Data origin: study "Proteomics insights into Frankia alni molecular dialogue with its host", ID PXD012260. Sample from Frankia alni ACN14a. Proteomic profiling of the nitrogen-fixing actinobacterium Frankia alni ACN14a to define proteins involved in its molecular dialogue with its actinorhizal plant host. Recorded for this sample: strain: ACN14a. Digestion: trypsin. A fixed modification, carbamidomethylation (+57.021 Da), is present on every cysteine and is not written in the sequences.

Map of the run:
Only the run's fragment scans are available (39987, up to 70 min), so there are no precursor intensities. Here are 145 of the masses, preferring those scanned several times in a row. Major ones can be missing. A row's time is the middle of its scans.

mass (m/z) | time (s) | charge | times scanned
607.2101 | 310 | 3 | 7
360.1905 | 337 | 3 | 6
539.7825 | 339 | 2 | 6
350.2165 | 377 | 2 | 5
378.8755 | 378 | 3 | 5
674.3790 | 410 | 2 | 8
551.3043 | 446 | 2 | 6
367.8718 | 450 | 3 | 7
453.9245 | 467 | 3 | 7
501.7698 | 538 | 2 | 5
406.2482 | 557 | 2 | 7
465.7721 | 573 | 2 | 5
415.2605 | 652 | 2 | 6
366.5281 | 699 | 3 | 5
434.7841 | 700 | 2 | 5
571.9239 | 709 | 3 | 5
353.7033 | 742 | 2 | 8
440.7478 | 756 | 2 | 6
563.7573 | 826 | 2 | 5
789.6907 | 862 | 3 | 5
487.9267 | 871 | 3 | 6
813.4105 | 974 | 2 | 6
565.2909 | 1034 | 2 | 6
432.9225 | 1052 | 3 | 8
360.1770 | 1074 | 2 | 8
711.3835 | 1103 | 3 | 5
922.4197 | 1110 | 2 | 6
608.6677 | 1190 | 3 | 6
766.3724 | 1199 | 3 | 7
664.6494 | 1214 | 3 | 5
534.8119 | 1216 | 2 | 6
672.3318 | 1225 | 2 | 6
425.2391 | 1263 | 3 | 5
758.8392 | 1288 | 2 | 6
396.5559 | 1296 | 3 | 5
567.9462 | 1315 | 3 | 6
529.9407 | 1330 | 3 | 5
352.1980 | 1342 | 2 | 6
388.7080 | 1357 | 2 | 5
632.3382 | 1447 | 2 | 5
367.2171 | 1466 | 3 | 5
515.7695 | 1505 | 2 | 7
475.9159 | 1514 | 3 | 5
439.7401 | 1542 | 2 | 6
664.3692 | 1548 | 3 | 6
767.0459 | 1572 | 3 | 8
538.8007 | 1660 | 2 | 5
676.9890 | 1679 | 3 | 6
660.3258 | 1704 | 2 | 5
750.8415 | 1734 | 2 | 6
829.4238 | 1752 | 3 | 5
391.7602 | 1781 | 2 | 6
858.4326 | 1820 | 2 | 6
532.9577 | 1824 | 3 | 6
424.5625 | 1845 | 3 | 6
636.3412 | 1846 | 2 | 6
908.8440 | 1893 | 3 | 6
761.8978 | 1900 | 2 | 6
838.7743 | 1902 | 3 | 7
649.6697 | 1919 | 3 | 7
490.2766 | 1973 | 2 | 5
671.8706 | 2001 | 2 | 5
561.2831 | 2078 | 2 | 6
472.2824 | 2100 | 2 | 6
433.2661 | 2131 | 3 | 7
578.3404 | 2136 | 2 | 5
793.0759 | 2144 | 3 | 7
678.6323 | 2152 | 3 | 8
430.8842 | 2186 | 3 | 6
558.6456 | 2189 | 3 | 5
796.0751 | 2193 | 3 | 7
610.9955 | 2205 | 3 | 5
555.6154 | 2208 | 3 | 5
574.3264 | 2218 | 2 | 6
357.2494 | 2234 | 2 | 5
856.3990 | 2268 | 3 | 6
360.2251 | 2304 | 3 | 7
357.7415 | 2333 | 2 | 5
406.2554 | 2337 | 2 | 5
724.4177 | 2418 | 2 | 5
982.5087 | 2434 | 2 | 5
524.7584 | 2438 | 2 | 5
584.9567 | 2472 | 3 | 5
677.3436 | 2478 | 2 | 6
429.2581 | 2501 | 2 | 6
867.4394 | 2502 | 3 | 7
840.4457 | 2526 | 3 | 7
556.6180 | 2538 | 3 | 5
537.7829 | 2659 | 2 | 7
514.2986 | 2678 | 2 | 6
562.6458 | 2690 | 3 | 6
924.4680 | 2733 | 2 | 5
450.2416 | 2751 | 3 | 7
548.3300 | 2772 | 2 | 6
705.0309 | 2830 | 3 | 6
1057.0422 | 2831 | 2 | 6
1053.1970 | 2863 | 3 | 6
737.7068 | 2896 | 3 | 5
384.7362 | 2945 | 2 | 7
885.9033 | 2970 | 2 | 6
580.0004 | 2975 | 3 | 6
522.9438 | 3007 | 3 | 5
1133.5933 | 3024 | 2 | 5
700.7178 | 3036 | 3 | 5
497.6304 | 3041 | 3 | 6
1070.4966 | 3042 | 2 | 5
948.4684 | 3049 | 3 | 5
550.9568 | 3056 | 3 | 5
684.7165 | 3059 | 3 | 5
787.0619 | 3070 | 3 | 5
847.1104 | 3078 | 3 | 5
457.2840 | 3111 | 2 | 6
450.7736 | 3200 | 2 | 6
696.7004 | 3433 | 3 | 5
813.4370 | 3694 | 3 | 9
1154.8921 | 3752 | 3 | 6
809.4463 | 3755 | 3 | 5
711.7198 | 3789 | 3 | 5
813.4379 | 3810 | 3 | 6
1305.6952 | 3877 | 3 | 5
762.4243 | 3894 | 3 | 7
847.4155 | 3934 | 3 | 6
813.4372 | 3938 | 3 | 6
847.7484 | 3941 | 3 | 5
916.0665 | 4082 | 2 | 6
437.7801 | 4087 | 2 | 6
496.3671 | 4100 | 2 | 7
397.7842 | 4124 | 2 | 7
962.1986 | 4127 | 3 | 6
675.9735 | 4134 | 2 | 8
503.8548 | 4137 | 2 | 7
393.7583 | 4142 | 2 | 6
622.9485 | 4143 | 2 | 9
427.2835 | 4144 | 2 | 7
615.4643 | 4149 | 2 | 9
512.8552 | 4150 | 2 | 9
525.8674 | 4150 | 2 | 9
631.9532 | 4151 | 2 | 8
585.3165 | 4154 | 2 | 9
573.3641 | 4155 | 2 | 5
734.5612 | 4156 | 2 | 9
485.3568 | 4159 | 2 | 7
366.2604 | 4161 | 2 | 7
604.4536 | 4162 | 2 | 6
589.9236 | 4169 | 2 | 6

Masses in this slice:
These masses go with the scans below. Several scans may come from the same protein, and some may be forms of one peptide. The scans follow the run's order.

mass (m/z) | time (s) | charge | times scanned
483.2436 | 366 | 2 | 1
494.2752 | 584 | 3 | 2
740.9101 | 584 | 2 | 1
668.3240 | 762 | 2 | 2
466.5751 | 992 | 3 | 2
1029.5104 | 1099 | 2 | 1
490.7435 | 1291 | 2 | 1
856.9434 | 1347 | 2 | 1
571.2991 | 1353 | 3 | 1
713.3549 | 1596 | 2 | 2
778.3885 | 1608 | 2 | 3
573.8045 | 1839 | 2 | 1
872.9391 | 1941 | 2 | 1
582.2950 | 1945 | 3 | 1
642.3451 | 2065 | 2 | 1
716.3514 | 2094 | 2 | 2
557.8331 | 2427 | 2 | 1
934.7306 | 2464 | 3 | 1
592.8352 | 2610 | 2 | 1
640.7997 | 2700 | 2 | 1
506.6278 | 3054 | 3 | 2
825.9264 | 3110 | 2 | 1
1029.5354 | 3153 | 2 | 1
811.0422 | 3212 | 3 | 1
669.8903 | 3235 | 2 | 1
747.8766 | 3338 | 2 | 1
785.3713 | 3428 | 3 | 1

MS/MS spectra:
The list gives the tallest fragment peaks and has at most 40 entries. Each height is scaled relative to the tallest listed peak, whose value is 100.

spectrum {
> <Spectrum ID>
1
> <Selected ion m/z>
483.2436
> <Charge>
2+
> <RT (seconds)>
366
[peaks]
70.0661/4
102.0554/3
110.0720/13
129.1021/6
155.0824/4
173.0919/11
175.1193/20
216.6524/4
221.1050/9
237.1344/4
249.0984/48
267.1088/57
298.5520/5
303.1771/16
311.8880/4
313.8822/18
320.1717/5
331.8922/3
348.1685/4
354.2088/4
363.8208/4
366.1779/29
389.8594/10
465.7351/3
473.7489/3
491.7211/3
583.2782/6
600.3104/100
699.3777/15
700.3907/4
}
What each peak is:
m/z 600.3104: y5
m/z 267.1088: b2
m/z 249.0984: b2-H2O
m/z 366.1779: b3
m/z 175.1193: y1
m/z 303.1771: y2
m/z 699.3777: y6
m/z 110.0720: H immonium
m/z 583.2782: y5-NH3
m/z 348.1685: b3-H2O
m/z 70.0661: P immonium
m/z 237.1344: internal HV
m/z 102.0554: a1
Assignment: EHVPAEQR [99%]
From: Lysine--tRNA ligase (lysS, Q0RPT6)

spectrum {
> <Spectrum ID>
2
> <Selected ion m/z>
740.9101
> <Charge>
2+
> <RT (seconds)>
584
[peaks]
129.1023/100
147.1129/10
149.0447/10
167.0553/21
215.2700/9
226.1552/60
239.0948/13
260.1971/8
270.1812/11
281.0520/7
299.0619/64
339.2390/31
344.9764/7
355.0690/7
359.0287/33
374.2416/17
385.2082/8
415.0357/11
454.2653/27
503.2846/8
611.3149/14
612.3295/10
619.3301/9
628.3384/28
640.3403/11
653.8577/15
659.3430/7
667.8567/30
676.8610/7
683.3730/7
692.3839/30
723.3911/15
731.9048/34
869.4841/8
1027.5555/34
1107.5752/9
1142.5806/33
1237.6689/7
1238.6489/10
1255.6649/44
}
What each peak is:
m/z 129.1023: y1-H2O
m/z 226.1552: b2
m/z 1255.6649: y11
m/z 1027.5555: y9
m/z 731.9048: p-H2O++
m/z 1142.5806: y10
m/z 339.2390: b3
m/z 667.8567: b12++
m/z 692.3839: y12++
m/z 628.3384: y11++
m/z 454.2653: b4
m/z 374.2416: y3
m/z 611.3149: b11++
m/z 640.3403: y5
m/z 1238.6489: y11-NH3
m/z 147.1129: y1
m/z 612.3295: b6
m/z 1107.5752: b10
m/z 619.3301: y11-H2O++
m/z 503.2846: y4
m/z 260.1971: y2
m/z 869.4841: y7
m/z 659.3430: b12-NH3++
m/z 683.3730: y12-H2O++
Assignment: PKLDGTKTHENLK [99%]
From: Rubrerythrin (Rr) (FRAAL5116, Q0RFI7)

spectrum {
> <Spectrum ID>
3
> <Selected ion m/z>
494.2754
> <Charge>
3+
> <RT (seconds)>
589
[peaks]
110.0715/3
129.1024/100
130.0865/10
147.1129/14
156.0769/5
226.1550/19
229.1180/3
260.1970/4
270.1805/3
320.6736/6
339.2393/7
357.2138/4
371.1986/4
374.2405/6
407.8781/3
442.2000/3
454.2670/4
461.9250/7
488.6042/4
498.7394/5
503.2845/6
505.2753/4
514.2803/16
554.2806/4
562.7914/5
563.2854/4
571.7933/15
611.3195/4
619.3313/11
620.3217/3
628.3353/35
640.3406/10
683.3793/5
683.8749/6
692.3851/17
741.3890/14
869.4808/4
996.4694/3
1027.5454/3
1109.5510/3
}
The same neutral mass as scan 2, at another charge and at about the same time. Shared peaks include scan 2's y2, y3, y4, y5, y7, y9, y11++ and y12++.
What each peak is:
m/z 129.1024: y1-H2O
m/z 628.3353: y11++
m/z 226.1550: b2
m/z 692.3851: y12++
m/z 514.2803: y9++
m/z 571.7933: y10++
m/z 147.1129: y1
m/z 741.3890: y6
m/z 619.3313: y11-H2O++
m/z 640.3406: y5
m/z 130.0865: y1-NH3
m/z 461.9250: y12+++
m/z 339.2393: b3
m/z 374.2405: y3
m/z 503.2845: y4
m/z 320.6736: y5++
m/z 683.8749: y12-NH3++
m/z 562.7914: y10-H2O++
m/z 683.3793: y12-H2O++
m/z 563.2854: y10-NH3++
m/z 454.2670: b4
m/z 611.3195: b11++
m/z 260.1970: y2
m/z 488.6042: p-NH3+++
m/z 371.1986: y6++
m/z 505.2753: y9-H2O++
m/z 357.2138: y3-NH3
m/z 869.4808: y7
m/z 110.0715: H immonium
m/z 1027.5454: y9
m/z 229.1180: internal LD
Assignment: PKLDGTKTHENLK [99%]
From: Rubrerythrin (Rr) (FRAAL5116, Q0RFI7)

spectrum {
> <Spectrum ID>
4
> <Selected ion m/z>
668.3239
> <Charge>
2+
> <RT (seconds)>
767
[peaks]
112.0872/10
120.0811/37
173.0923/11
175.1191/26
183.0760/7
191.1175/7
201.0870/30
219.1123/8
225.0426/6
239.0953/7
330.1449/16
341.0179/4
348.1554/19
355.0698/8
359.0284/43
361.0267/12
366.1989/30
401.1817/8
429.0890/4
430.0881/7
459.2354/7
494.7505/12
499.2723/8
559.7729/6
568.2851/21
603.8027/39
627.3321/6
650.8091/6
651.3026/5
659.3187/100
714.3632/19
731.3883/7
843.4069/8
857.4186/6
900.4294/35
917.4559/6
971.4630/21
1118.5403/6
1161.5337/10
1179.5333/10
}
What each peak is:
m/z 659.3187: p-H2O++
m/z 603.8027: y11++
m/z 120.0811: F immonium
m/z 900.4294: y8-NH3
m/z 201.0870: b2
m/z 366.1989: y6++
m/z 175.1191: y1
m/z 568.2851: y10++
m/z 971.4630: y9-NH3
m/z 348.1554: b3
m/z 714.3632: y6-NH3
m/z 330.1449: b3-H2O
m/z 494.7505: y9++
m/z 173.0923: a2
m/z 112.0872: R-NH3 immonium
m/z 1161.5337: b11
m/z 499.2723: y4-NH3
m/z 401.1817: b4-H2O
m/z 219.1123: internal AF
m/z 843.4069: y7-NH3
m/z 183.0760: b2-H2O
m/z 731.3883: y6
m/z 459.2354: y8++
m/z 191.1175: internal AF-CO
m/z 627.3321: y5-NH3
m/z 917.4559: y8
m/z 559.7729: y10-NH3++
m/z 1118.5403: y10-NH3
Assignment: EAFAGESQANRR [99%]
From: Rubrerythrin (Rr) (FRAAL5116, Q0RFI7)

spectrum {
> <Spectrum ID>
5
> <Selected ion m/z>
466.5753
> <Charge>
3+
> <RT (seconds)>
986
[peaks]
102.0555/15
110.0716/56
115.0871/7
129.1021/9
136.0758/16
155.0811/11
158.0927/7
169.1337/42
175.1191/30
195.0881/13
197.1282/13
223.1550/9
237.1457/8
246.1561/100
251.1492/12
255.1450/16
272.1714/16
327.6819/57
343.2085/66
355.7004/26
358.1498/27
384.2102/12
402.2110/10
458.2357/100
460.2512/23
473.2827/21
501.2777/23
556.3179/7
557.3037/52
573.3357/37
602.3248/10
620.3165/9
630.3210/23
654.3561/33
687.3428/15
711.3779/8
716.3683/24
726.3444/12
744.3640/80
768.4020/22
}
What each peak is:
m/z 458.2357: y4
m/z 744.3640: b8
m/z 343.2085: y3
m/z 327.6819: y6++
m/z 557.3037: y5
m/z 169.1337: internal PV-CO
m/z 654.3561: y6
m/z 175.1191: y1
m/z 716.3683: a8
m/z 630.3210: b6
m/z 501.2777: b5
m/z 768.4020: y8
m/z 473.2827: a5
m/z 255.1450: y2-NH3
m/z 272.1714: y2
m/z 687.3428: b7
m/z 102.0555: E immonium
m/z 197.1282: internal PV
m/z 155.0811: internal GP
m/z 602.3248: a6
m/z 402.2110: b4
m/z 711.3779: y7
m/z 158.0927: y1-NH3
Assignment: SRGTVEGGPVDAPR [99%]
From: Lysine--tRNA ligase (lysS, Q0RPT6)

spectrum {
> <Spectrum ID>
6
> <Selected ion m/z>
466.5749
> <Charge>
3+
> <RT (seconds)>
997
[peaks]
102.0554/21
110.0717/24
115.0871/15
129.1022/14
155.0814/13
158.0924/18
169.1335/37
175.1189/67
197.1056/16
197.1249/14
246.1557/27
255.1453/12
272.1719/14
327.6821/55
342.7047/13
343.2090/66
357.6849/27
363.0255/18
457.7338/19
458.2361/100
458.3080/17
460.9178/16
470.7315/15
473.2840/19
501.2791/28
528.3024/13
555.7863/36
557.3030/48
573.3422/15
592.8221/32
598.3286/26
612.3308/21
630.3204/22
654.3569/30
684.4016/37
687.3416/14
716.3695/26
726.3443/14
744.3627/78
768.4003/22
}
The same precursor as scan 5 and at about the same time. Recurring here: scan 5's y1, y2, y3, y4, y5, y6, y6++ and y8.
What each peak is:
m/z 458.2361: y4
m/z 744.3627: b8
m/z 175.1189: y1
m/z 343.2090: y3
m/z 327.6821: y6++
m/z 557.3030: y5
m/z 654.3569: y6
m/z 501.2791: b5
m/z 716.3695: a8
m/z 630.3204: b6
m/z 768.4003: y8
m/z 102.0554: E immonium
m/z 473.2840: a5
m/z 158.0924: y1-NH3
m/z 272.1719: y2
m/z 687.3416: b7
m/z 155.0814: internal GP
m/z 255.1453: y2-NH3
Assignment: SRGTVEGGPVDAPR [99%]
From: Lysine--tRNA ligase (lysS, Q0RPT6)

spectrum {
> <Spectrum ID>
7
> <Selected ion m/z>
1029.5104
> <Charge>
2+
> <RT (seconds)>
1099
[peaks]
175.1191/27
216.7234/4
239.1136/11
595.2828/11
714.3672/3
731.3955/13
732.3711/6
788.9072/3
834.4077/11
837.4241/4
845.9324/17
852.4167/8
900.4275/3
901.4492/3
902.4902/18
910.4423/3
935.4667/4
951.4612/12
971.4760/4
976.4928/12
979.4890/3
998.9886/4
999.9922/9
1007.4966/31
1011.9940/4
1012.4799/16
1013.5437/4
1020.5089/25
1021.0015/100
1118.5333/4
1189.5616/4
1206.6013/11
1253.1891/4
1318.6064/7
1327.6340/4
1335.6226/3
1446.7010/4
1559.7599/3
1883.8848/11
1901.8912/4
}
Against scan 4, the neutral mass is about 722.37 Da heavier. Shared peaks include that scan's y1 and y6. Shifted by that mass: scan 4's b11 to 1883.8848 (b17 here).
What each peak is:
m/z 1021.0015: p-NH3++
m/z 175.1191: y1
m/z 1020.5089: p-H2O++
m/z 845.9324: y15++
m/z 731.3955: y6
m/z 595.2828: b5
m/z 1883.8848: b17
m/z 834.4077: b7-H2O
m/z 1206.6013: y11
m/z 239.1136: b2
m/z 852.4167: b7
m/z 1318.6064: y12-NH3
m/z 732.3711: y13++
m/z 1118.5333: y10-NH3
m/z 1446.7010: y13-NH3
m/z 837.4241: y15-NH3++
m/z 1189.5616: y11-NH3
m/z 971.4760: y9-NH3
m/z 1327.6340: b12
m/z 714.3672: y6-NH3
m/z 910.4423: y16++
m/z 1335.6226: y12
m/z 788.9072: y14++
m/z 900.4275: y8-NH3
m/z 901.4492: y16-H2O++
Assignment: THENLKEAFAGESQANRR [90%]
From: Rubrerythrin (Rr) (FRAAL5116, Q0RFI7)

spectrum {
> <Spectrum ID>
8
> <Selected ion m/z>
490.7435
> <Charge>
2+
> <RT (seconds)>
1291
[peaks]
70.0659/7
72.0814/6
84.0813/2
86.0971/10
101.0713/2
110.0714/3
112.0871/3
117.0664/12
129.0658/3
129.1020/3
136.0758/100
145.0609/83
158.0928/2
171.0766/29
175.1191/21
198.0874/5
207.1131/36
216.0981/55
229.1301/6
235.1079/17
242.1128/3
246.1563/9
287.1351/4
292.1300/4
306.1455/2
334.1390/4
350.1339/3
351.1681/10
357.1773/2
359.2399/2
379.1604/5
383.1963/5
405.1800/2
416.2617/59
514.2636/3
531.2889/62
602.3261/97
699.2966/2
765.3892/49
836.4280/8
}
What each peak is:
m/z 136.0758: Y immonium
m/z 602.3261: y6
m/z 145.0609: b2
m/z 531.2889: y5
m/z 416.2617: y4
m/z 216.0981: b3
m/z 765.3892: y7
m/z 207.1131: internal AY-CO
m/z 175.1191: y1
m/z 235.1079: internal AY
m/z 117.0664: a2
m/z 86.0971: L/I immonium
m/z 351.1681: a4
m/z 246.1563: y2
m/z 836.4280: y8
m/z 229.1301: y2-NH3
m/z 198.0874: b3-H2O
m/z 379.1604: b4
m/z 383.1963: y7++
m/z 292.1300: internal GAY
m/z 112.0871: R-NH3 immonium
m/z 350.1339: internal YAD
m/z 514.2636: y5-NH3
m/z 129.0658: internal GA
m/z 158.0928: y1-NH3
m/z 101.0713: internal GA-CO
m/z 357.1773: internal ADGI
m/z 306.1455: internal AYA
m/z 359.2399: y3
Assignment: SGAYADGIAR [99%]
From: Lysine--tRNA ligase (lysS, Q0RPT6)

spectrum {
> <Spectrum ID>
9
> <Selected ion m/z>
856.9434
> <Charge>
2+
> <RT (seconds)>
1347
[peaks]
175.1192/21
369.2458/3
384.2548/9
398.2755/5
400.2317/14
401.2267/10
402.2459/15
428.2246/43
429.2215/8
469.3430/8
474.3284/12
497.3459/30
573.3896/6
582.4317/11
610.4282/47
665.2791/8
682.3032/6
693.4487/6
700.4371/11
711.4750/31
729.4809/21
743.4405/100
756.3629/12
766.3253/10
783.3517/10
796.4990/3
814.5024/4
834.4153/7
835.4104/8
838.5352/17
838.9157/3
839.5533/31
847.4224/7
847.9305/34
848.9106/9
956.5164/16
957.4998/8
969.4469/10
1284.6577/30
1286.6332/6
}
What each peak is:
m/z 428.2246: b4
m/z 847.9305: p-NH3++
m/z 1284.6577: y13
m/z 175.1192: y1
m/z 956.5164: y9
m/z 400.2317: a4
m/z 756.3629: b8
m/z 835.4104: b9-H2O
Assignment: RVGDGAAEPAENTVVAR isolated at M+1 [60%]; something else [40%]
From: Lysine--tRNA ligase (lysS, Q0RPT6), if the peptide is right

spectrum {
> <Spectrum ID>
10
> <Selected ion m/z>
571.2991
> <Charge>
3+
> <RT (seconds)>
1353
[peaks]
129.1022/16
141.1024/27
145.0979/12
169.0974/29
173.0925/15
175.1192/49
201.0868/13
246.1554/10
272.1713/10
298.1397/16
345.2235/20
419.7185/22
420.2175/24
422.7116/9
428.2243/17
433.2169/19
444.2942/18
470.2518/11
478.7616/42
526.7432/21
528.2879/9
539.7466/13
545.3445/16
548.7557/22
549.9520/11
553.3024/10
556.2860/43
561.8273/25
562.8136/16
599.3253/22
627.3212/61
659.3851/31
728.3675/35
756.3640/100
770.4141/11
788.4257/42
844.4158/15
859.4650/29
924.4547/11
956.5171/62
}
What each peak is:
m/z 756.3640: b8
m/z 956.5171: y9
m/z 627.3212: b7
m/z 175.1192: y1
m/z 556.2860: b6
m/z 478.7616: y9++
m/z 788.4257: y7
m/z 728.3675: a8
m/z 659.3851: y6
m/z 169.0974: internal PA
m/z 859.4650: y8
m/z 141.1024: internal PA-CO
m/z 599.3253: a7
m/z 345.2235: y3
m/z 444.2942: y4
m/z 428.2243: b4
m/z 545.3445: y5
m/z 298.1397: internal AEP
m/z 173.0925: internal AE-CO
m/z 201.0868: internal AE
m/z 470.2518: y9-NH3++
m/z 770.4141: y7-H2O
m/z 924.4547: b10
m/z 246.1554: y2
m/z 528.2879: a6
Assignment: RVGDGAAEPAENTVVAR [90%]
From: Lysine--tRNA ligase (lysS, Q0RPT6)

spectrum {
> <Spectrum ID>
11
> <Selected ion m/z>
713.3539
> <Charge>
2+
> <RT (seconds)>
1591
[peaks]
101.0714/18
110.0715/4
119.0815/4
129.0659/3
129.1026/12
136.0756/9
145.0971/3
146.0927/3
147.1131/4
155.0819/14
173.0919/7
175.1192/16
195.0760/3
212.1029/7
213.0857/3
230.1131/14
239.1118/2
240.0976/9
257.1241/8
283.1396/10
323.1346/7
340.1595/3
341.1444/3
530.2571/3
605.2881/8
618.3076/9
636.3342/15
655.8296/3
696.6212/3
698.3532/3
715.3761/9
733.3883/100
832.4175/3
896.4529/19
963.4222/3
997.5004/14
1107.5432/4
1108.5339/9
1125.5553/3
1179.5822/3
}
What each peak is:
m/z 733.3883: y7
m/z 896.4529: y8
m/z 101.0714: Q immonium
m/z 636.3342: y6
m/z 230.1131: internal TQ
m/z 997.5004: y9
m/z 155.0819: b2-H2O
m/z 129.1026: y1-H2O
m/z 283.1396: b3-H2O
m/z 715.3761: y7-H2O
m/z 136.0756: Y immonium
m/z 1108.5339: y10-NH3
m/z 618.3076: y11-H2O++
m/z 257.1241: internal QQ
m/z 212.1029: internal TQ-H2O
m/z 173.0919: b2
m/z 147.1131: y1
m/z 1107.5432: y10-H2O
m/z 145.0971: a2
m/z 1125.5553: y10
m/z 530.2571: b5
Assignment: ATQQTYPPGSTFK [99%]
From: Penicillin-binding protein PbpA (FRAAL6753, Q0RB12)

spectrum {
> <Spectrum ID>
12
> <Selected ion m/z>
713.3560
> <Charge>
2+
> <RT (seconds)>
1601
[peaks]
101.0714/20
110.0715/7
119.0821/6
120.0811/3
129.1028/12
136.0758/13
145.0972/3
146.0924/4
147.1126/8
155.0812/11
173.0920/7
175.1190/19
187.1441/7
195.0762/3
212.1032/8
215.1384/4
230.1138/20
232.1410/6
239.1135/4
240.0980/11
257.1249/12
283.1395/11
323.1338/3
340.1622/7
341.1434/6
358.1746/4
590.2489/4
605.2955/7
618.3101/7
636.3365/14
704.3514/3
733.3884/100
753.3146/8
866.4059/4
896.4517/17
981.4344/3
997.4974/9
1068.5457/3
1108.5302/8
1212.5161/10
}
The same precursor as scan 11 and at about the same time. Shared peaks include scan 11's b2, y1, y6, y7, y8 and y9.
What each peak is:
m/z 733.3884: y7
m/z 101.0714: Q immonium
m/z 230.1138: internal TQ
m/z 896.4517: y8
m/z 636.3365: y6
m/z 136.0758: Y immonium
m/z 257.1249: internal QQ
m/z 129.1028: y1-H2O
m/z 155.0812: b2-H2O
m/z 283.1395: b3-H2O
m/z 997.4974: y9
m/z 212.1032: internal TQ-H2O
m/z 1108.5302: y10-NH3
m/z 147.1126: y1
m/z 340.1622: internal TQQ-H2O
m/z 173.0920: b2
m/z 618.3101: y11-H2O++
m/z 358.1746: internal TQQ
m/z 120.0811: F immonium
m/z 145.0972: a2
m/z 704.3514: p-H2O++
Assignment: ATQQTYPPGSTFK [99%]
From: Penicillin-binding protein PbpA (FRAAL6753, Q0RB12)

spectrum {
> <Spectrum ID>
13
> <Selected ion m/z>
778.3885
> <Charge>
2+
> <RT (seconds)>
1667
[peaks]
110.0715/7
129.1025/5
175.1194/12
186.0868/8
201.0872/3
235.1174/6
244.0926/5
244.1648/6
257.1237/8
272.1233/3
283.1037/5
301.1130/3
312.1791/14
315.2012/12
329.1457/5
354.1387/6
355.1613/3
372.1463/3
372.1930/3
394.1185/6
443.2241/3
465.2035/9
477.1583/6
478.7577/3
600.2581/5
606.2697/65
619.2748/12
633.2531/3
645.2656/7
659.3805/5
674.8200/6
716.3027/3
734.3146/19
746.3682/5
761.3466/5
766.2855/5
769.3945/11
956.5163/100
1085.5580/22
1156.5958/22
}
Compared with scan 10, the neutral mass is about 156.11 Da lighter. Shared peaks include scan 10's y1, y6, y9 and y9++. Shifted by that mass: that scan's b8 to 600.2581 (b7 here).
What each peak is:
m/z 956.5163: y9
m/z 1156.5958: y11
m/z 1085.5580: y10
m/z 175.1194: y1
m/z 769.3945: p-H2O++
m/z 659.3805: y6
m/z 600.2581: b7
m/z 244.0926: internal EN
m/z 129.1025: a2
m/z 329.1457: b4
m/z 301.1130: internal GDGA
m/z 478.7577: y9++
m/z 272.1233: b3
m/z 201.0872: internal AE
Assignment: VGDGAAEPAENTVVAR [90%]
From: Lysine--tRNA ligase (lysS, Q0RPT6)

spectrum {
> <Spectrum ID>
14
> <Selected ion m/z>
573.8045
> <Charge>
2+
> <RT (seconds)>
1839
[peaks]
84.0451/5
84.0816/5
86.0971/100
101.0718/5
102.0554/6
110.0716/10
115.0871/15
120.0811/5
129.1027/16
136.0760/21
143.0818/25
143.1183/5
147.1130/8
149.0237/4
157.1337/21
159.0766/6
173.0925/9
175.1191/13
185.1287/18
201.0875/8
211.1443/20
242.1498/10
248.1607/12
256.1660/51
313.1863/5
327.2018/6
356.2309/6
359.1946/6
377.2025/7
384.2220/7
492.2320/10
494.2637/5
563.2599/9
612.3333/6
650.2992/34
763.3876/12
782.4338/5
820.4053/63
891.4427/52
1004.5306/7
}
What each peak is:
m/z 86.0971: L/I immonium
m/z 820.4053: y8
m/z 891.4427: y9
m/z 256.1660: b3
m/z 650.2992: y6
m/z 143.0818: b2
m/z 157.1337: internal AL-CO
m/z 185.1287: internal AL
m/z 129.1027: y1-H2O
m/z 115.0871: a2
m/z 248.1607: y2
m/z 763.3876: y7
m/z 242.1498: internal LAG
m/z 492.2320: y4
m/z 147.1130: y1
m/z 377.2025: y3
m/z 1004.5306: y10
m/z 384.2220: b5
m/z 327.2018: b4
m/z 359.1946: y3-H2O
m/z 102.0554: E immonium
m/z 356.2309: a5
m/z 159.0766: internal SA
m/z 84.0451: E-H2O immonium
m/z 84.0816: K-NH3 immonium
m/z 313.1863: internal ALAG
Assignment: AALAGLSADETK [99%]
From: Lysine--tRNA ligase (lysS, Q0RPT6)

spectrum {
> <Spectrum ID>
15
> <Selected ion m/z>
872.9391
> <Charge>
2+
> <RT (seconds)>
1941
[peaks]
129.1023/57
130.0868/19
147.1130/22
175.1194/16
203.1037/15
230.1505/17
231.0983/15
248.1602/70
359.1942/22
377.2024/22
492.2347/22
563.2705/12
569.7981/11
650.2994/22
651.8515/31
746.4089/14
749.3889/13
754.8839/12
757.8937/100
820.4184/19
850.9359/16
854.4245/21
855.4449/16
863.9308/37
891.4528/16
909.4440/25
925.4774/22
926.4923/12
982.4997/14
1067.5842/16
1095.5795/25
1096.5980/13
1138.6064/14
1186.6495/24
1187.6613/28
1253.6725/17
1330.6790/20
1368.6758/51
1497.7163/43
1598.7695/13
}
Compared with scan 14, the neutral mass is about 598.27 Da heavier. The peaks in common include scan 14's y1, y2, y3, y4, y6, y8 and y9. Moved by the same mass: that scan's b3 to 854.4245 (b8 here), b4 to 925.4774 (b9 here), b5 to 982.4997 (b10 here).
What each peak is:
m/z 757.8937: y15++
m/z 248.1602: y2
m/z 129.1023: y1-H2O
m/z 1368.6758: b14
m/z 1497.7163: b15
m/z 863.9308: p-H2O++
m/z 651.8515: y13++
m/z 1095.5795: b11
m/z 650.2994: y6
m/z 377.2024: y3
m/z 359.1942: y3-H2O
m/z 492.2347: y4
m/z 925.4774: b9
m/z 147.1130: y1
m/z 854.4245: b8
m/z 130.0868: y1-NH3
m/z 820.4184: y8
m/z 230.1505: y2-H2O
m/z 891.4528: y9
m/z 1067.5842: a11
m/z 203.1037: a2
m/z 231.0983: b2
m/z 982.4997: b10
m/z 1598.7695: b16
m/z 749.3889: y15-NH3++
m/z 563.2705: y5
Assignment: TEPDRAALAGLSADETK [99%]
From: Lysine--tRNA ligase (lysS, Q0RPT6)

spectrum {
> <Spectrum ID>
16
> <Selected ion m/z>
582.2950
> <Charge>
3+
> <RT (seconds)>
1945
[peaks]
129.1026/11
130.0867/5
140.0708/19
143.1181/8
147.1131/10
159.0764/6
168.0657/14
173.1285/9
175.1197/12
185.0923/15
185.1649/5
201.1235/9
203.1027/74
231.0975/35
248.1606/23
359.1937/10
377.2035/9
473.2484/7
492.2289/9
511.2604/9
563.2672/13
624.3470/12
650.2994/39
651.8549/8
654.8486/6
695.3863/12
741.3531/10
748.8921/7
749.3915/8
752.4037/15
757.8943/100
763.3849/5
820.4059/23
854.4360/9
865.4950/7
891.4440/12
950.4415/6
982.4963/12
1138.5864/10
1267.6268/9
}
The same neutral mass as scan 15, at another charge and at about the same time. Recurring here: scan 15's y3, y4, y5, y6, y8, y9, y13++ and y15++.
What each peak is:
m/z 757.8943: y15++
m/z 203.1027: a2
m/z 650.2994: y6
m/z 231.0975: b2
m/z 820.4059: y8
m/z 248.1606: y2
m/z 563.2672: y5
m/z 982.4963: b10
m/z 624.3470: internal PDRAAL
m/z 891.4440: y9
m/z 129.1026: y1-H2O
m/z 741.3531: b7
m/z 147.1131: y1
m/z 359.1937: y3-H2O
m/z 854.4360: b8
m/z 377.2035: y3
m/z 511.2604: internal PDRAA
m/z 173.1285: internal LS-CO
m/z 201.1235: internal LS
m/z 492.2289: y4
m/z 651.8549: y13++
m/z 749.3915: y15-H2O++ M+1
m/z 473.2484: y14+++
m/z 748.8921: y15-H2O++
m/z 159.0764: internal SA
m/z 763.3849: y7
m/z 130.0867: y1-NH3
Assignment: TEPDRAALAGLSADETK [99%]
From: Lysine--tRNA ligase (lysS, Q0RPT6)

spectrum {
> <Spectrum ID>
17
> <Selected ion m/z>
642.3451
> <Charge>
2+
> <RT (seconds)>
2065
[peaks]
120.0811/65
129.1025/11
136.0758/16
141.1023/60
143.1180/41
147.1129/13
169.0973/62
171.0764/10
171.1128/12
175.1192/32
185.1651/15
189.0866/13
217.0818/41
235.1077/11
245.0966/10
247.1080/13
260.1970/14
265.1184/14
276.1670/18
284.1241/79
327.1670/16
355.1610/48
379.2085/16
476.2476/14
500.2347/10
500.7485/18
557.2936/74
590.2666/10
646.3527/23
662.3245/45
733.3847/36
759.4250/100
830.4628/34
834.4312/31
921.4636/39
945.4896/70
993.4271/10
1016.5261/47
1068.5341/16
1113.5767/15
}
What each peak is:
m/z 759.4250: y7
m/z 284.1241: internal PAD
m/z 557.2936: y11++
m/z 945.4896: y9
m/z 355.1610: internal PADA
m/z 1016.5261: y10
m/z 143.1180: a2
m/z 830.4628: y8
m/z 1113.5767: y11
m/z 260.1970: y2
m/z 147.1129: y1
m/z 171.1128: b2
m/z 129.1025: y1-H2O
m/z 500.2347: internal PATTE
Assignment: GLPADAPATTELK [99%]
From: Lysine--tRNA ligase (lysS, Q0RPT6)
Probable co-eluting peptide: TDFSTSGLAETR/2 at m/z 642.81, with y1 175.1192, b2 217.0818, y2 276.1670, y4 476.2476, y6 646.3527, y7 733.3847, y8 834.4312, y9 921.4636, y10 1068.5341

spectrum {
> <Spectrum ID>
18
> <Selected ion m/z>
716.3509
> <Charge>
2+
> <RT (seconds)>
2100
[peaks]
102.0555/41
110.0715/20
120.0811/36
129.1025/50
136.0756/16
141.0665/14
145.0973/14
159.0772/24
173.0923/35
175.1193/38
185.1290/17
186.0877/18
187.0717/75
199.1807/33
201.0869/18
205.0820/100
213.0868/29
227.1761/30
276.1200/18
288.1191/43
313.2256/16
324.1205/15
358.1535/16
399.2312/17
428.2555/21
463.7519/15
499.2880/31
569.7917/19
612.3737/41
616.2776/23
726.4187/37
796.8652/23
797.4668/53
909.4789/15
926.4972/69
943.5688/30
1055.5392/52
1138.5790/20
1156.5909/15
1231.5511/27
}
What each peak is:
m/z 205.0820: y2
m/z 187.0717: y2-H2O
m/z 926.4972: b9
m/z 1055.5392: b10
m/z 288.1191: internal TAD
m/z 612.3737: b6
m/z 102.0555: E immonium
m/z 726.4187: b7
m/z 173.0923: internal TA
m/z 499.2880: b5
m/z 428.2555: b4
m/z 1138.5790: b11-H2O
m/z 569.7917: b11-H2O++
m/z 186.0877: internal NA
m/z 201.0869: internal AE
m/z 276.1200: y3
m/z 399.2312: b8++
m/z 185.1290: internal AL
m/z 313.2256: b3
m/z 463.7519: b9++
m/z 1156.5909: b11
m/z 909.4789: b9-NH3
m/z 145.0973: internal TA-CO
Assignment: KALDALNAEETADA [99%]
From: Rubrerythrin (Rr) (FRAAL5116, Q0RFI7)

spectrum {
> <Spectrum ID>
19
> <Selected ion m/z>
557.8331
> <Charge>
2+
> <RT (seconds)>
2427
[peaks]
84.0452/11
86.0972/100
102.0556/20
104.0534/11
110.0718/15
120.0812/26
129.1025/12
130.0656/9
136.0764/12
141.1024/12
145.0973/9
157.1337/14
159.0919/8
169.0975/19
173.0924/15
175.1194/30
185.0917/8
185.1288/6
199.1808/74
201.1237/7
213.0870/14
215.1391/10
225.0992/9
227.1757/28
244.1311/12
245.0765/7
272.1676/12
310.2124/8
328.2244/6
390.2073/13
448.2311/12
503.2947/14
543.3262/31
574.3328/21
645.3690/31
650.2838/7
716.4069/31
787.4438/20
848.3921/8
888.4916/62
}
What each peak is:
m/z 86.0972: L/I immonium
m/z 199.1808: a2
m/z 888.4916: y10
m/z 645.3690: y7
m/z 716.4069: y8
m/z 175.1194: y1
m/z 227.1757: b2
m/z 574.3328: y6
m/z 787.4438: y9
m/z 173.0924: internal TA
m/z 503.2947: y5
m/z 157.1337: internal AL-CO
m/z 390.2073: y4
m/z 244.1311: internal TAA
m/z 215.1391: internal IT
m/z 145.0973: internal TA-CO
m/z 310.2124: b3-H2O
m/z 201.1237: internal LS
m/z 185.1288: internal AL
m/z 328.2244: b3
Assignment: LITAAAALSAGR [99%]
From: Penicillin-binding protein PbpA (FRAAL6753, Q0RB12)

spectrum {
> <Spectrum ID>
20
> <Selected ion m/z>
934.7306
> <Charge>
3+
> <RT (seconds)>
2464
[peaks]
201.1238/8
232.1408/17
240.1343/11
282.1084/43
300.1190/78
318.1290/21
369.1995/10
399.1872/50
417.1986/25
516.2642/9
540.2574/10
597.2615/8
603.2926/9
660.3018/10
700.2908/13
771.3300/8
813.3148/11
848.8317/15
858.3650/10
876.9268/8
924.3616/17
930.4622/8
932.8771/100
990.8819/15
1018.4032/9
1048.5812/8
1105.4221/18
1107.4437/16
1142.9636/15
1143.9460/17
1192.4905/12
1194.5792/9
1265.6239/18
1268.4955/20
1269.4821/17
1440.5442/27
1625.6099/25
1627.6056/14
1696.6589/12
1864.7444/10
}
What each peak is:
m/z 932.8771: y18++
m/z 300.1190: b3-H2O
m/z 399.1872: b4-H2O
m/z 1440.5442: y13
m/z 417.1986: b4
m/z 1625.6099: y15
m/z 318.1290: b3
m/z 1268.4955: y11
m/z 1105.4221: y10
m/z 924.3616: y18-NH3++
m/z 232.1408: y2
m/z 1107.4437: y21++
m/z 848.8317: y16++
m/z 1142.9636: y22++
m/z 700.2908: y6
m/z 1192.4905: y23++
m/z 1696.6589: y16
m/z 240.1343: internal PAA
m/z 813.3148: y15++
m/z 540.2574: y5
m/z 369.1995: y3
m/z 858.3650: y8
m/z 1864.7444: y18
m/z 516.2642: b5
m/z 1018.4032: y9
m/z 771.3300: y7
m/z 201.1238: internal TV
Assignment: DTTVVASFDPAAGQGDYSCSACGNHGR isolated at M+2 [99%]
From: Lysine--tRNA ligase (lysS, Q0RPT6)

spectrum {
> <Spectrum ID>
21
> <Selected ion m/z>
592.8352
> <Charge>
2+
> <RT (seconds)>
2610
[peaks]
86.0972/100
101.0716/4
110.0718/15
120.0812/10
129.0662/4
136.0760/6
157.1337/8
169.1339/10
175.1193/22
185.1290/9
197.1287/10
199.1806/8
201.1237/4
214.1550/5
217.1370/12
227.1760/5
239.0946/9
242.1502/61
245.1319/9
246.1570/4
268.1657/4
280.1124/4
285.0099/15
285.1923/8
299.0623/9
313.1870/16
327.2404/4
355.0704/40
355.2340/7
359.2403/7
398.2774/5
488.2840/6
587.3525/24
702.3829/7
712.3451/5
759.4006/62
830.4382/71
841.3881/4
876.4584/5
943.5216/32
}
What each peak is:
m/z 86.0972: L/I immonium
m/z 830.4382: y8
m/z 759.4006: y7
m/z 242.1502: b3
m/z 943.5216: y9
m/z 587.3525: y5
m/z 175.1193: y1
m/z 185.1290: internal AI
m/z 199.1806: internal IL-CO
m/z 157.1337: internal AI-CO
m/z 359.2403: y3
m/z 355.2340: b4
m/z 702.3829: y6
m/z 488.2840: y4
m/z 227.1760: internal IL
m/z 214.1550: a3
m/z 246.1570: y2
m/z 101.0716: a2
m/z 327.2404: a4
m/z 129.0662: b2
Assignment: GAILAGDVEIAR [99%]
From: Penicillin-binding protein PbpA (FRAAL6753, Q0RB12)

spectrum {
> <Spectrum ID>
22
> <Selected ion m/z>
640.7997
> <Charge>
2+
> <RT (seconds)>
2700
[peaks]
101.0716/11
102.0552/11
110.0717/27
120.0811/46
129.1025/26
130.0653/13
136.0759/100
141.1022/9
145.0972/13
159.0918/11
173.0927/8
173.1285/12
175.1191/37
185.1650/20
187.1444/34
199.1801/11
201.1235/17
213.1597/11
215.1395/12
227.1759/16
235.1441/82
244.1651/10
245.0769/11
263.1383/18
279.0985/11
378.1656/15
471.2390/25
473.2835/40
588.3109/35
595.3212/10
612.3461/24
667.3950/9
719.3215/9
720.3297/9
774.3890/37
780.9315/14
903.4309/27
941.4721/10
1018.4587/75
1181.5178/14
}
What each peak is:
m/z 136.0759: Y immonium
m/z 235.1441: a2
m/z 1018.4587: y8
m/z 473.2835: y4
m/z 175.1191: y1
m/z 774.3890: y6
m/z 588.3109: y5
m/z 903.4309: y7
m/z 263.1383: b2
m/z 378.1656: b3
m/z 1181.5178: y9
m/z 159.0918: W immonium
m/z 102.0552: E immonium
m/z 245.0769: internal DE
m/z 279.0985: internal YD
Assignment: VYDEWDALNR [99%]
From: Lysine--tRNA ligase (lysS, Q0RPT6)

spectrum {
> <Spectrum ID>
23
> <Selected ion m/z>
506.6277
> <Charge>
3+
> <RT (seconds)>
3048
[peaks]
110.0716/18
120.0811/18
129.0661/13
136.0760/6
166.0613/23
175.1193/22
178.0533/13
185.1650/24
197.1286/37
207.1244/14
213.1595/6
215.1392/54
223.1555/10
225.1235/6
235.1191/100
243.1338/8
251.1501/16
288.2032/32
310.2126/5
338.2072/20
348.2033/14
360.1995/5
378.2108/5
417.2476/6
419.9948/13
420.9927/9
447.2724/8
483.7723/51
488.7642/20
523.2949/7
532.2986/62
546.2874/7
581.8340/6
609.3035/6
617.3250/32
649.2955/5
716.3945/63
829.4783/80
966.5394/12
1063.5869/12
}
What each peak is:
m/z 235.1191: internal PH
m/z 829.4783: y7
m/z 716.3945: y6
m/z 532.2986: y9++
m/z 215.1392: a2
m/z 483.7723: y8++
m/z 197.1286: internal VP
m/z 617.3250: y5
m/z 288.2032: y2
m/z 185.1650: internal LV-CO
m/z 175.1193: y1
m/z 338.2072: b3-H2O
m/z 110.0716: H immonium
m/z 251.1501: internal HL
m/z 207.1244: internal PH-CO
m/z 348.2033: internal PHL
m/z 966.5394: y8
m/z 1063.5869: y9
m/z 223.1555: internal HL-CO
m/z 243.1338: b2
m/z 447.2724: internal LVPH
m/z 523.2949: y9-H2O++
m/z 546.2874: y4
m/z 417.2476: y3
m/z 225.1235: b2-H2O
m/z 581.8340: y10++
m/z 213.1595: internal LV
m/z 310.2126: internal LVP
Assignment: EILVPHLVAEEIR [99%]
From: Lysine--tRNA ligase (lysS, Q0RPT6)

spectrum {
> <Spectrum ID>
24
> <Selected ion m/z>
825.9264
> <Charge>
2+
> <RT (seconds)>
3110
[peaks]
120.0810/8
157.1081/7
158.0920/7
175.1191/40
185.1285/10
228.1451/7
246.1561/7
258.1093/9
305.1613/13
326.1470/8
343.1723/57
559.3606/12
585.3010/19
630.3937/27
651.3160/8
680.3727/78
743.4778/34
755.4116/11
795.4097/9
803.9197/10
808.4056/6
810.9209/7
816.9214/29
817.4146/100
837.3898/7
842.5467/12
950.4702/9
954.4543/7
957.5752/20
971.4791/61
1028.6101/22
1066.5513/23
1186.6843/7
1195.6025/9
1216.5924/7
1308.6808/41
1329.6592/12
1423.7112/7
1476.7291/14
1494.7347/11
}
What each peak is:
m/z 817.4146: p-NH3++
m/z 680.3727: y6
m/z 971.4791: b9
m/z 343.1723: b3
m/z 1308.6808: y12
m/z 175.1191: y1
m/z 816.9214: p-H2O++
m/z 1066.5513: y10
m/z 585.3010: b5
m/z 1476.7291: b14
m/z 305.1613: y2-NH3
m/z 1329.6592: b13
m/z 1494.7347: y14
m/z 755.4116: b7
m/z 795.4097: y7
m/z 1195.6025: y11
m/z 120.0810: F immonium
m/z 326.1470: b3-NH3
m/z 954.4543: b9-NH3
m/z 1216.5924: b12
m/z 158.0920: y1-NH3
m/z 1423.7112: y13
m/z 157.1081: y1-H2O
m/z 228.1451: b2
Assignment: RADIEGLTDASSLFR [99%]
From: Rubrerythrin (Rr) (FRAAL5116, Q0RFI7)

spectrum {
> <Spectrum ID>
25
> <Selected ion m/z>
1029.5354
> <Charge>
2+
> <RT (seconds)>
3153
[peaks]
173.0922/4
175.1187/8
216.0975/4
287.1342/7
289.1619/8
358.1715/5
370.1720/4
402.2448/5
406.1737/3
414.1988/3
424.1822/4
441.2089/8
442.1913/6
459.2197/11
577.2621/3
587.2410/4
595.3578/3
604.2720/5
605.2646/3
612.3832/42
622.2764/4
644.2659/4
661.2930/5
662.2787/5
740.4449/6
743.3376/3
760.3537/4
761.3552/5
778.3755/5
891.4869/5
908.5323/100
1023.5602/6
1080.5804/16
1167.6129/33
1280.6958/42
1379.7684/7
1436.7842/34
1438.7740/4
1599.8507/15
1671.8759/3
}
What each peak is:
m/z 908.5323: y8
m/z 612.3832: y5
m/z 1280.6958: y12
m/z 1436.7842: y14
m/z 1167.6129: y11
m/z 1080.5804: y10
m/z 1599.8507: y15
m/z 459.2197: b5
m/z 175.1187: y1
m/z 441.2089: b5-H2O
m/z 289.1619: y2
m/z 287.1342: internal ATN
m/z 1379.7684: y13
m/z 1023.5602: y9
m/z 442.1913: b5-NH3
m/z 740.4449: y6
m/z 604.2720: b6-H2O
m/z 778.3755: b8
m/z 358.1715: internal ATNA
m/z 662.2787: b7-NH3
m/z 661.2930: b7-H2O
m/z 402.2448: y3
m/z 173.0922: b2
m/z 370.1720: b4-H2O
m/z 216.0975: internal TN
m/z 595.3578: y5-NH3
m/z 406.1737: internal NAYG
Assignment: TATNAYGVLSGDPAQPLLNR [99%]
From: Penicillin-binding protein PbpA (FRAAL6753, Q0RB12)

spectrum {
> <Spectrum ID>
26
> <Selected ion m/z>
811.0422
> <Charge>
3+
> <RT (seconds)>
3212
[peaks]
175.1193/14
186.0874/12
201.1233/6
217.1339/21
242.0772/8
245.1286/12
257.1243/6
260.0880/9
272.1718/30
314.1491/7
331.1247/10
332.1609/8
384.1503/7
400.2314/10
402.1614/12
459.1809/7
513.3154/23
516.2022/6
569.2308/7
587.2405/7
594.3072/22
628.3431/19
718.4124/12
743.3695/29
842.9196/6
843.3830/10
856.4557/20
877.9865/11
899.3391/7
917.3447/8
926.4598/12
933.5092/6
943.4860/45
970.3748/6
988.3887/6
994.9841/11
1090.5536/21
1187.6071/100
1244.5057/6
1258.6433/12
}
What each peak is:
m/z 1187.6071: y10
m/z 943.4860: y8
m/z 272.1718: y2
m/z 743.3695: y6
m/z 513.3154: y4
m/z 594.3072: y10++
m/z 217.1339: internal PF-CO
m/z 1090.5536: y9
m/z 856.4557: y7
m/z 628.3431: y5
m/z 175.1193: y1
m/z 186.0874: internal GQ
m/z 926.4598: y8-NH3
m/z 1258.6433: y11
m/z 402.1614: b5
m/z 245.1286: internal PF
m/z 400.2314: y3
m/z 331.1247: b4
m/z 260.0880: b3
m/z 332.1609: internal PFS
m/z 242.0772: b3-H2O
m/z 384.1503: b5-H2O
m/z 459.1809: b6
m/z 314.1491: internal PFS-H2O
m/z 201.1233: internal SL
m/z 257.1243: internal AGQ
m/z 1244.5057: b16
m/z 516.2022: b7
m/z 988.3887: b13
Assignment: GSDAAGGSGADAAGQAPFSLDDLQPR [99%]
From: Lysine--tRNA ligase (lysS, Q0RPT6)

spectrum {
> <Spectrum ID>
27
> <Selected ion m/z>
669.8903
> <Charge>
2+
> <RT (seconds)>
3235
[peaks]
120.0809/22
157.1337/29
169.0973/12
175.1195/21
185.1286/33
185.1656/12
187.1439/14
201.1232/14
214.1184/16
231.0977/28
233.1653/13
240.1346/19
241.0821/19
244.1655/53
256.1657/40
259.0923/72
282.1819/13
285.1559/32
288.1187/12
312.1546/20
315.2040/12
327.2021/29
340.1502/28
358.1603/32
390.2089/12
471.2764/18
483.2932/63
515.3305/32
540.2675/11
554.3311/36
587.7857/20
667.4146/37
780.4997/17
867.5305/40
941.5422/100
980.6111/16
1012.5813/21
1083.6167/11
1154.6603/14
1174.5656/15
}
What each peak is:
m/z 941.5422: y9
m/z 256.1657: b3
m/z 185.1286: b2
m/z 515.3305: y5
m/z 327.2021: b4
m/z 157.1337: a2
m/z 1012.5813: y10
m/z 175.1195: y1
m/z 240.1346: internal AAP
m/z 471.2764: y9++
m/z 214.1184: internal AAA
m/z 1154.6603: y12
m/z 1083.6167: y11
Assignment: AIAAAPTIDGILGR [90%]
From: Lysine--tRNA ligase (lysS, Q0RPT6)
Probable co-eluting peptide: EEVLSILAPAAPK/2 at m/z 669.39, with y2 244.1655, b2 259.0923, y3 315.2040, b3 358.1603, y5 483.2932, y6 554.3311, y7 667.4146, y8 780.4997, y9 867.5305, y10 980.6111

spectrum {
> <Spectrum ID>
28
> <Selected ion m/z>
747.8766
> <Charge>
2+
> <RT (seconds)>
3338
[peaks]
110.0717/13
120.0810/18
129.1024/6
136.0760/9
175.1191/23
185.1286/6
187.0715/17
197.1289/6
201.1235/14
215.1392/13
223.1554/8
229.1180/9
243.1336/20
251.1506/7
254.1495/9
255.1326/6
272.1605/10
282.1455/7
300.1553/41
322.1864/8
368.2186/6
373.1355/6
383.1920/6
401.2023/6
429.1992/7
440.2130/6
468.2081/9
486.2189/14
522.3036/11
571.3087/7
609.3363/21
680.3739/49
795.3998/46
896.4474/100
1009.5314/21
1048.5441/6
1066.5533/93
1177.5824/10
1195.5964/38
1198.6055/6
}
Relative to scan 24, this peptide measures about 156.10 Da lighter. The peaks in common include scan 24's y1, y6, y7, y10 and y11. Moved by the same mass: that scan's b3 to 187.0715 (b2 here), b5 to 429.1992 (b4 here).
What each peak is:
m/z 896.4474: y8
m/z 1066.5533: y10
m/z 680.3739: y6
m/z 795.3998: y7
m/z 300.1553: b3
m/z 1195.5964: y11
m/z 175.1191: y1
m/z 1009.5314: y9
m/z 609.3363: y5
m/z 243.1336: internal IE
m/z 120.0810: F immonium
m/z 187.0715: b2
m/z 201.1235: internal SL
m/z 486.2189: b5
m/z 215.1392: internal LT
m/z 522.3036: y4
m/z 272.1605: a3
m/z 1177.5824: y11-H2O
m/z 468.2081: b5-H2O
m/z 229.1180: internal DI
m/z 322.1864: y2
m/z 429.1992: b4
m/z 282.1455: b3-H2O
m/z 1048.5441: y10-H2O
m/z 440.2130: y8-NH3++
m/z 197.1289: internal LT-H2O
m/z 401.2023: a4
Assignment: ADIEGLTDASSLFR [99%]
From: Rubrerythrin (Rr) (FRAAL5116, Q0RFI7)

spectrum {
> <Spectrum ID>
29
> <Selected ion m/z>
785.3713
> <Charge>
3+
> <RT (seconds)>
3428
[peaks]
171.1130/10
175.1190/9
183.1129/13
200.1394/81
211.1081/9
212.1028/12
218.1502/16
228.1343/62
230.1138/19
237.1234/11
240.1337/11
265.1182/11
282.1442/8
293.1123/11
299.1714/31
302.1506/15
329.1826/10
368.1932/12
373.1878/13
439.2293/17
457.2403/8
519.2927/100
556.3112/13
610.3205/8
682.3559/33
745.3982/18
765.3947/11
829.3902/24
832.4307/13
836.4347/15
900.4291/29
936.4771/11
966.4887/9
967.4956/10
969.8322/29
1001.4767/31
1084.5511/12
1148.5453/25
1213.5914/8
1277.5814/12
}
What each peak is:
m/z 519.2927: y5
m/z 200.1394: a2
m/z 228.1343: b2
m/z 682.3559: y6
m/z 299.1714: b3
m/z 1001.4767: y9
m/z 900.4291: y8
m/z 1148.5453: y10
m/z 829.3902: y7
m/z 230.1138: internal ASA
m/z 439.2293: b5-H2O
m/z 218.1502: y2
m/z 836.4347: y8-CH4SO
m/z 302.1506: internal PGF
m/z 556.3112: b6
m/z 183.1129: y3++
m/z 373.1878: internal PGFA
m/z 1084.5511: y10-CH4SO
m/z 1277.5814: y11
m/z 368.1932: b4-H2O
m/z 212.1028: internal ASA-H2O
m/z 293.1123: internal YE
m/z 765.3947: y7-CH4SO
m/z 265.1182: internal TY
m/z 237.1234: internal TY-CO
m/z 171.1130: internal AV
m/z 329.1826: internal ASAV
m/z 211.1081: b2-NH3
m/z 610.3205: b7-NH3
m/z 1213.5914: y11-CH4SO
m/z 282.1442: b3-NH3
m/z 457.2403: b5
Assignment: NLASAVAGETYEFTAM(ox)YPGFAK [99%]
From: Rubrerythrin (Rr) (FRAAL5116, Q0RFI7)

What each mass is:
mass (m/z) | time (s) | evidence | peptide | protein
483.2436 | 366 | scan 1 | EHVPAEQR | lysS
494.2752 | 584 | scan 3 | PKLDGTKTHENLK | Rubrerythrin (Rr) (Q0RFI7)
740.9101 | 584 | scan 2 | PKLDGTKTHENLK | Rubrerythrin (Rr) (Q0RFI7)
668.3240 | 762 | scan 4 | EAFAGESQANRR | Rubrerythrin (Rr) (Q0RFI7)
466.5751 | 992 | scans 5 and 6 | SRGTVEGGPVDAPR | lysS
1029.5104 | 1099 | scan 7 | THENLKEAFAGESQANRR | Rubrerythrin (Rr) (Q0RFI7)
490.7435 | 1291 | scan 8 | SGAYADGIAR | lysS
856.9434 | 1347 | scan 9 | RVGDGAAEPAENTVVAR isolated at M+1 (uncertain) | lysS, if the peptide is right
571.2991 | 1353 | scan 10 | RVGDGAAEPAENTVVAR | lysS
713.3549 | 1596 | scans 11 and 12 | ATQQTYPPGSTFK | Penicillin-binding protein PbpA (Q0RB12)
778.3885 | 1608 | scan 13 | VGDGAAEPAENTVVAR | lysS
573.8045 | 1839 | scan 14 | AALAGLSADETK | lysS
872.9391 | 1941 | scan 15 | TEPDRAALAGLSADETK | lysS
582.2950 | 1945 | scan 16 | TEPDRAALAGLSADETK | lysS
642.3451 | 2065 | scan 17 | GLPADAPATTELK | lysS
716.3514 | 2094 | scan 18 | KALDALNAEETADA | Rubrerythrin (Rr) (Q0RFI7)
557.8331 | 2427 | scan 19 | LITAAAALSAGR | Penicillin-binding protein PbpA (Q0RB12)
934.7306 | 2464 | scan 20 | DTTVVASFDPAAGQGDYSCSACGNHGR isolated at M+2 | lysS
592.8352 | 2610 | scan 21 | GAILAGDVEIAR | Penicillin-binding protein PbpA (Q0RB12)
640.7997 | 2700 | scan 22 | VYDEWDALNR | lysS
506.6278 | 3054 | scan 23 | EILVPHLVAEEIR | lysS
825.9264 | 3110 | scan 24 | RADIEGLTDASSLFR | Rubrerythrin (Rr) (Q0RFI7)
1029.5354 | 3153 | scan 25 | TATNAYGVLSGDPAQPLLNR | Penicillin-binding protein PbpA (Q0RB12)
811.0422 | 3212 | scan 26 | GSDAAGGSGADAAGQAPFSLDDLQPR | lysS
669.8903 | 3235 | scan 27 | AIAAAPTIDGILGR | lysS
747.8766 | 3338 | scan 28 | ADIEGLTDASSLFR | Rubrerythrin (Rr) (Q0RFI7)
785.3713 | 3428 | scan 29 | NLASAVAGETYEFTAM(ox)YPGFAK | Rubrerythrin (Rr) (Q0RFI7)

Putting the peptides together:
- Scans 1, 5, 6, 8, 10, 13, 14, 15, 16, 17, 20, 22, 23, 26 and 27: 13 peptides of Lysine--tRNA ligase (lysS, Q0RPT6). These scans cover residues 47-59, 139-162, 258-284, 404-444, 475-500, 510-517, 522-538 and 569-581 of its 625 residues. Scan 9 may belong here too.
- Scans 2, 3, 4, 7, 18, 24, 28 and 29: 7 peptides of Rubrerythrin (Rr) (FRAAL5116, Q0RFI7). These scans cover residues 2-26, 33-47, 82-103 and 133-146 of its 146 residues.
- Scans 11, 12, 19, 21 and 25: 4 peptides of Penicillin-binding protein PbpA (FRAAL6753, Q0RB12). These scans cover residues 49-60 and 183-227 of its 477 residues.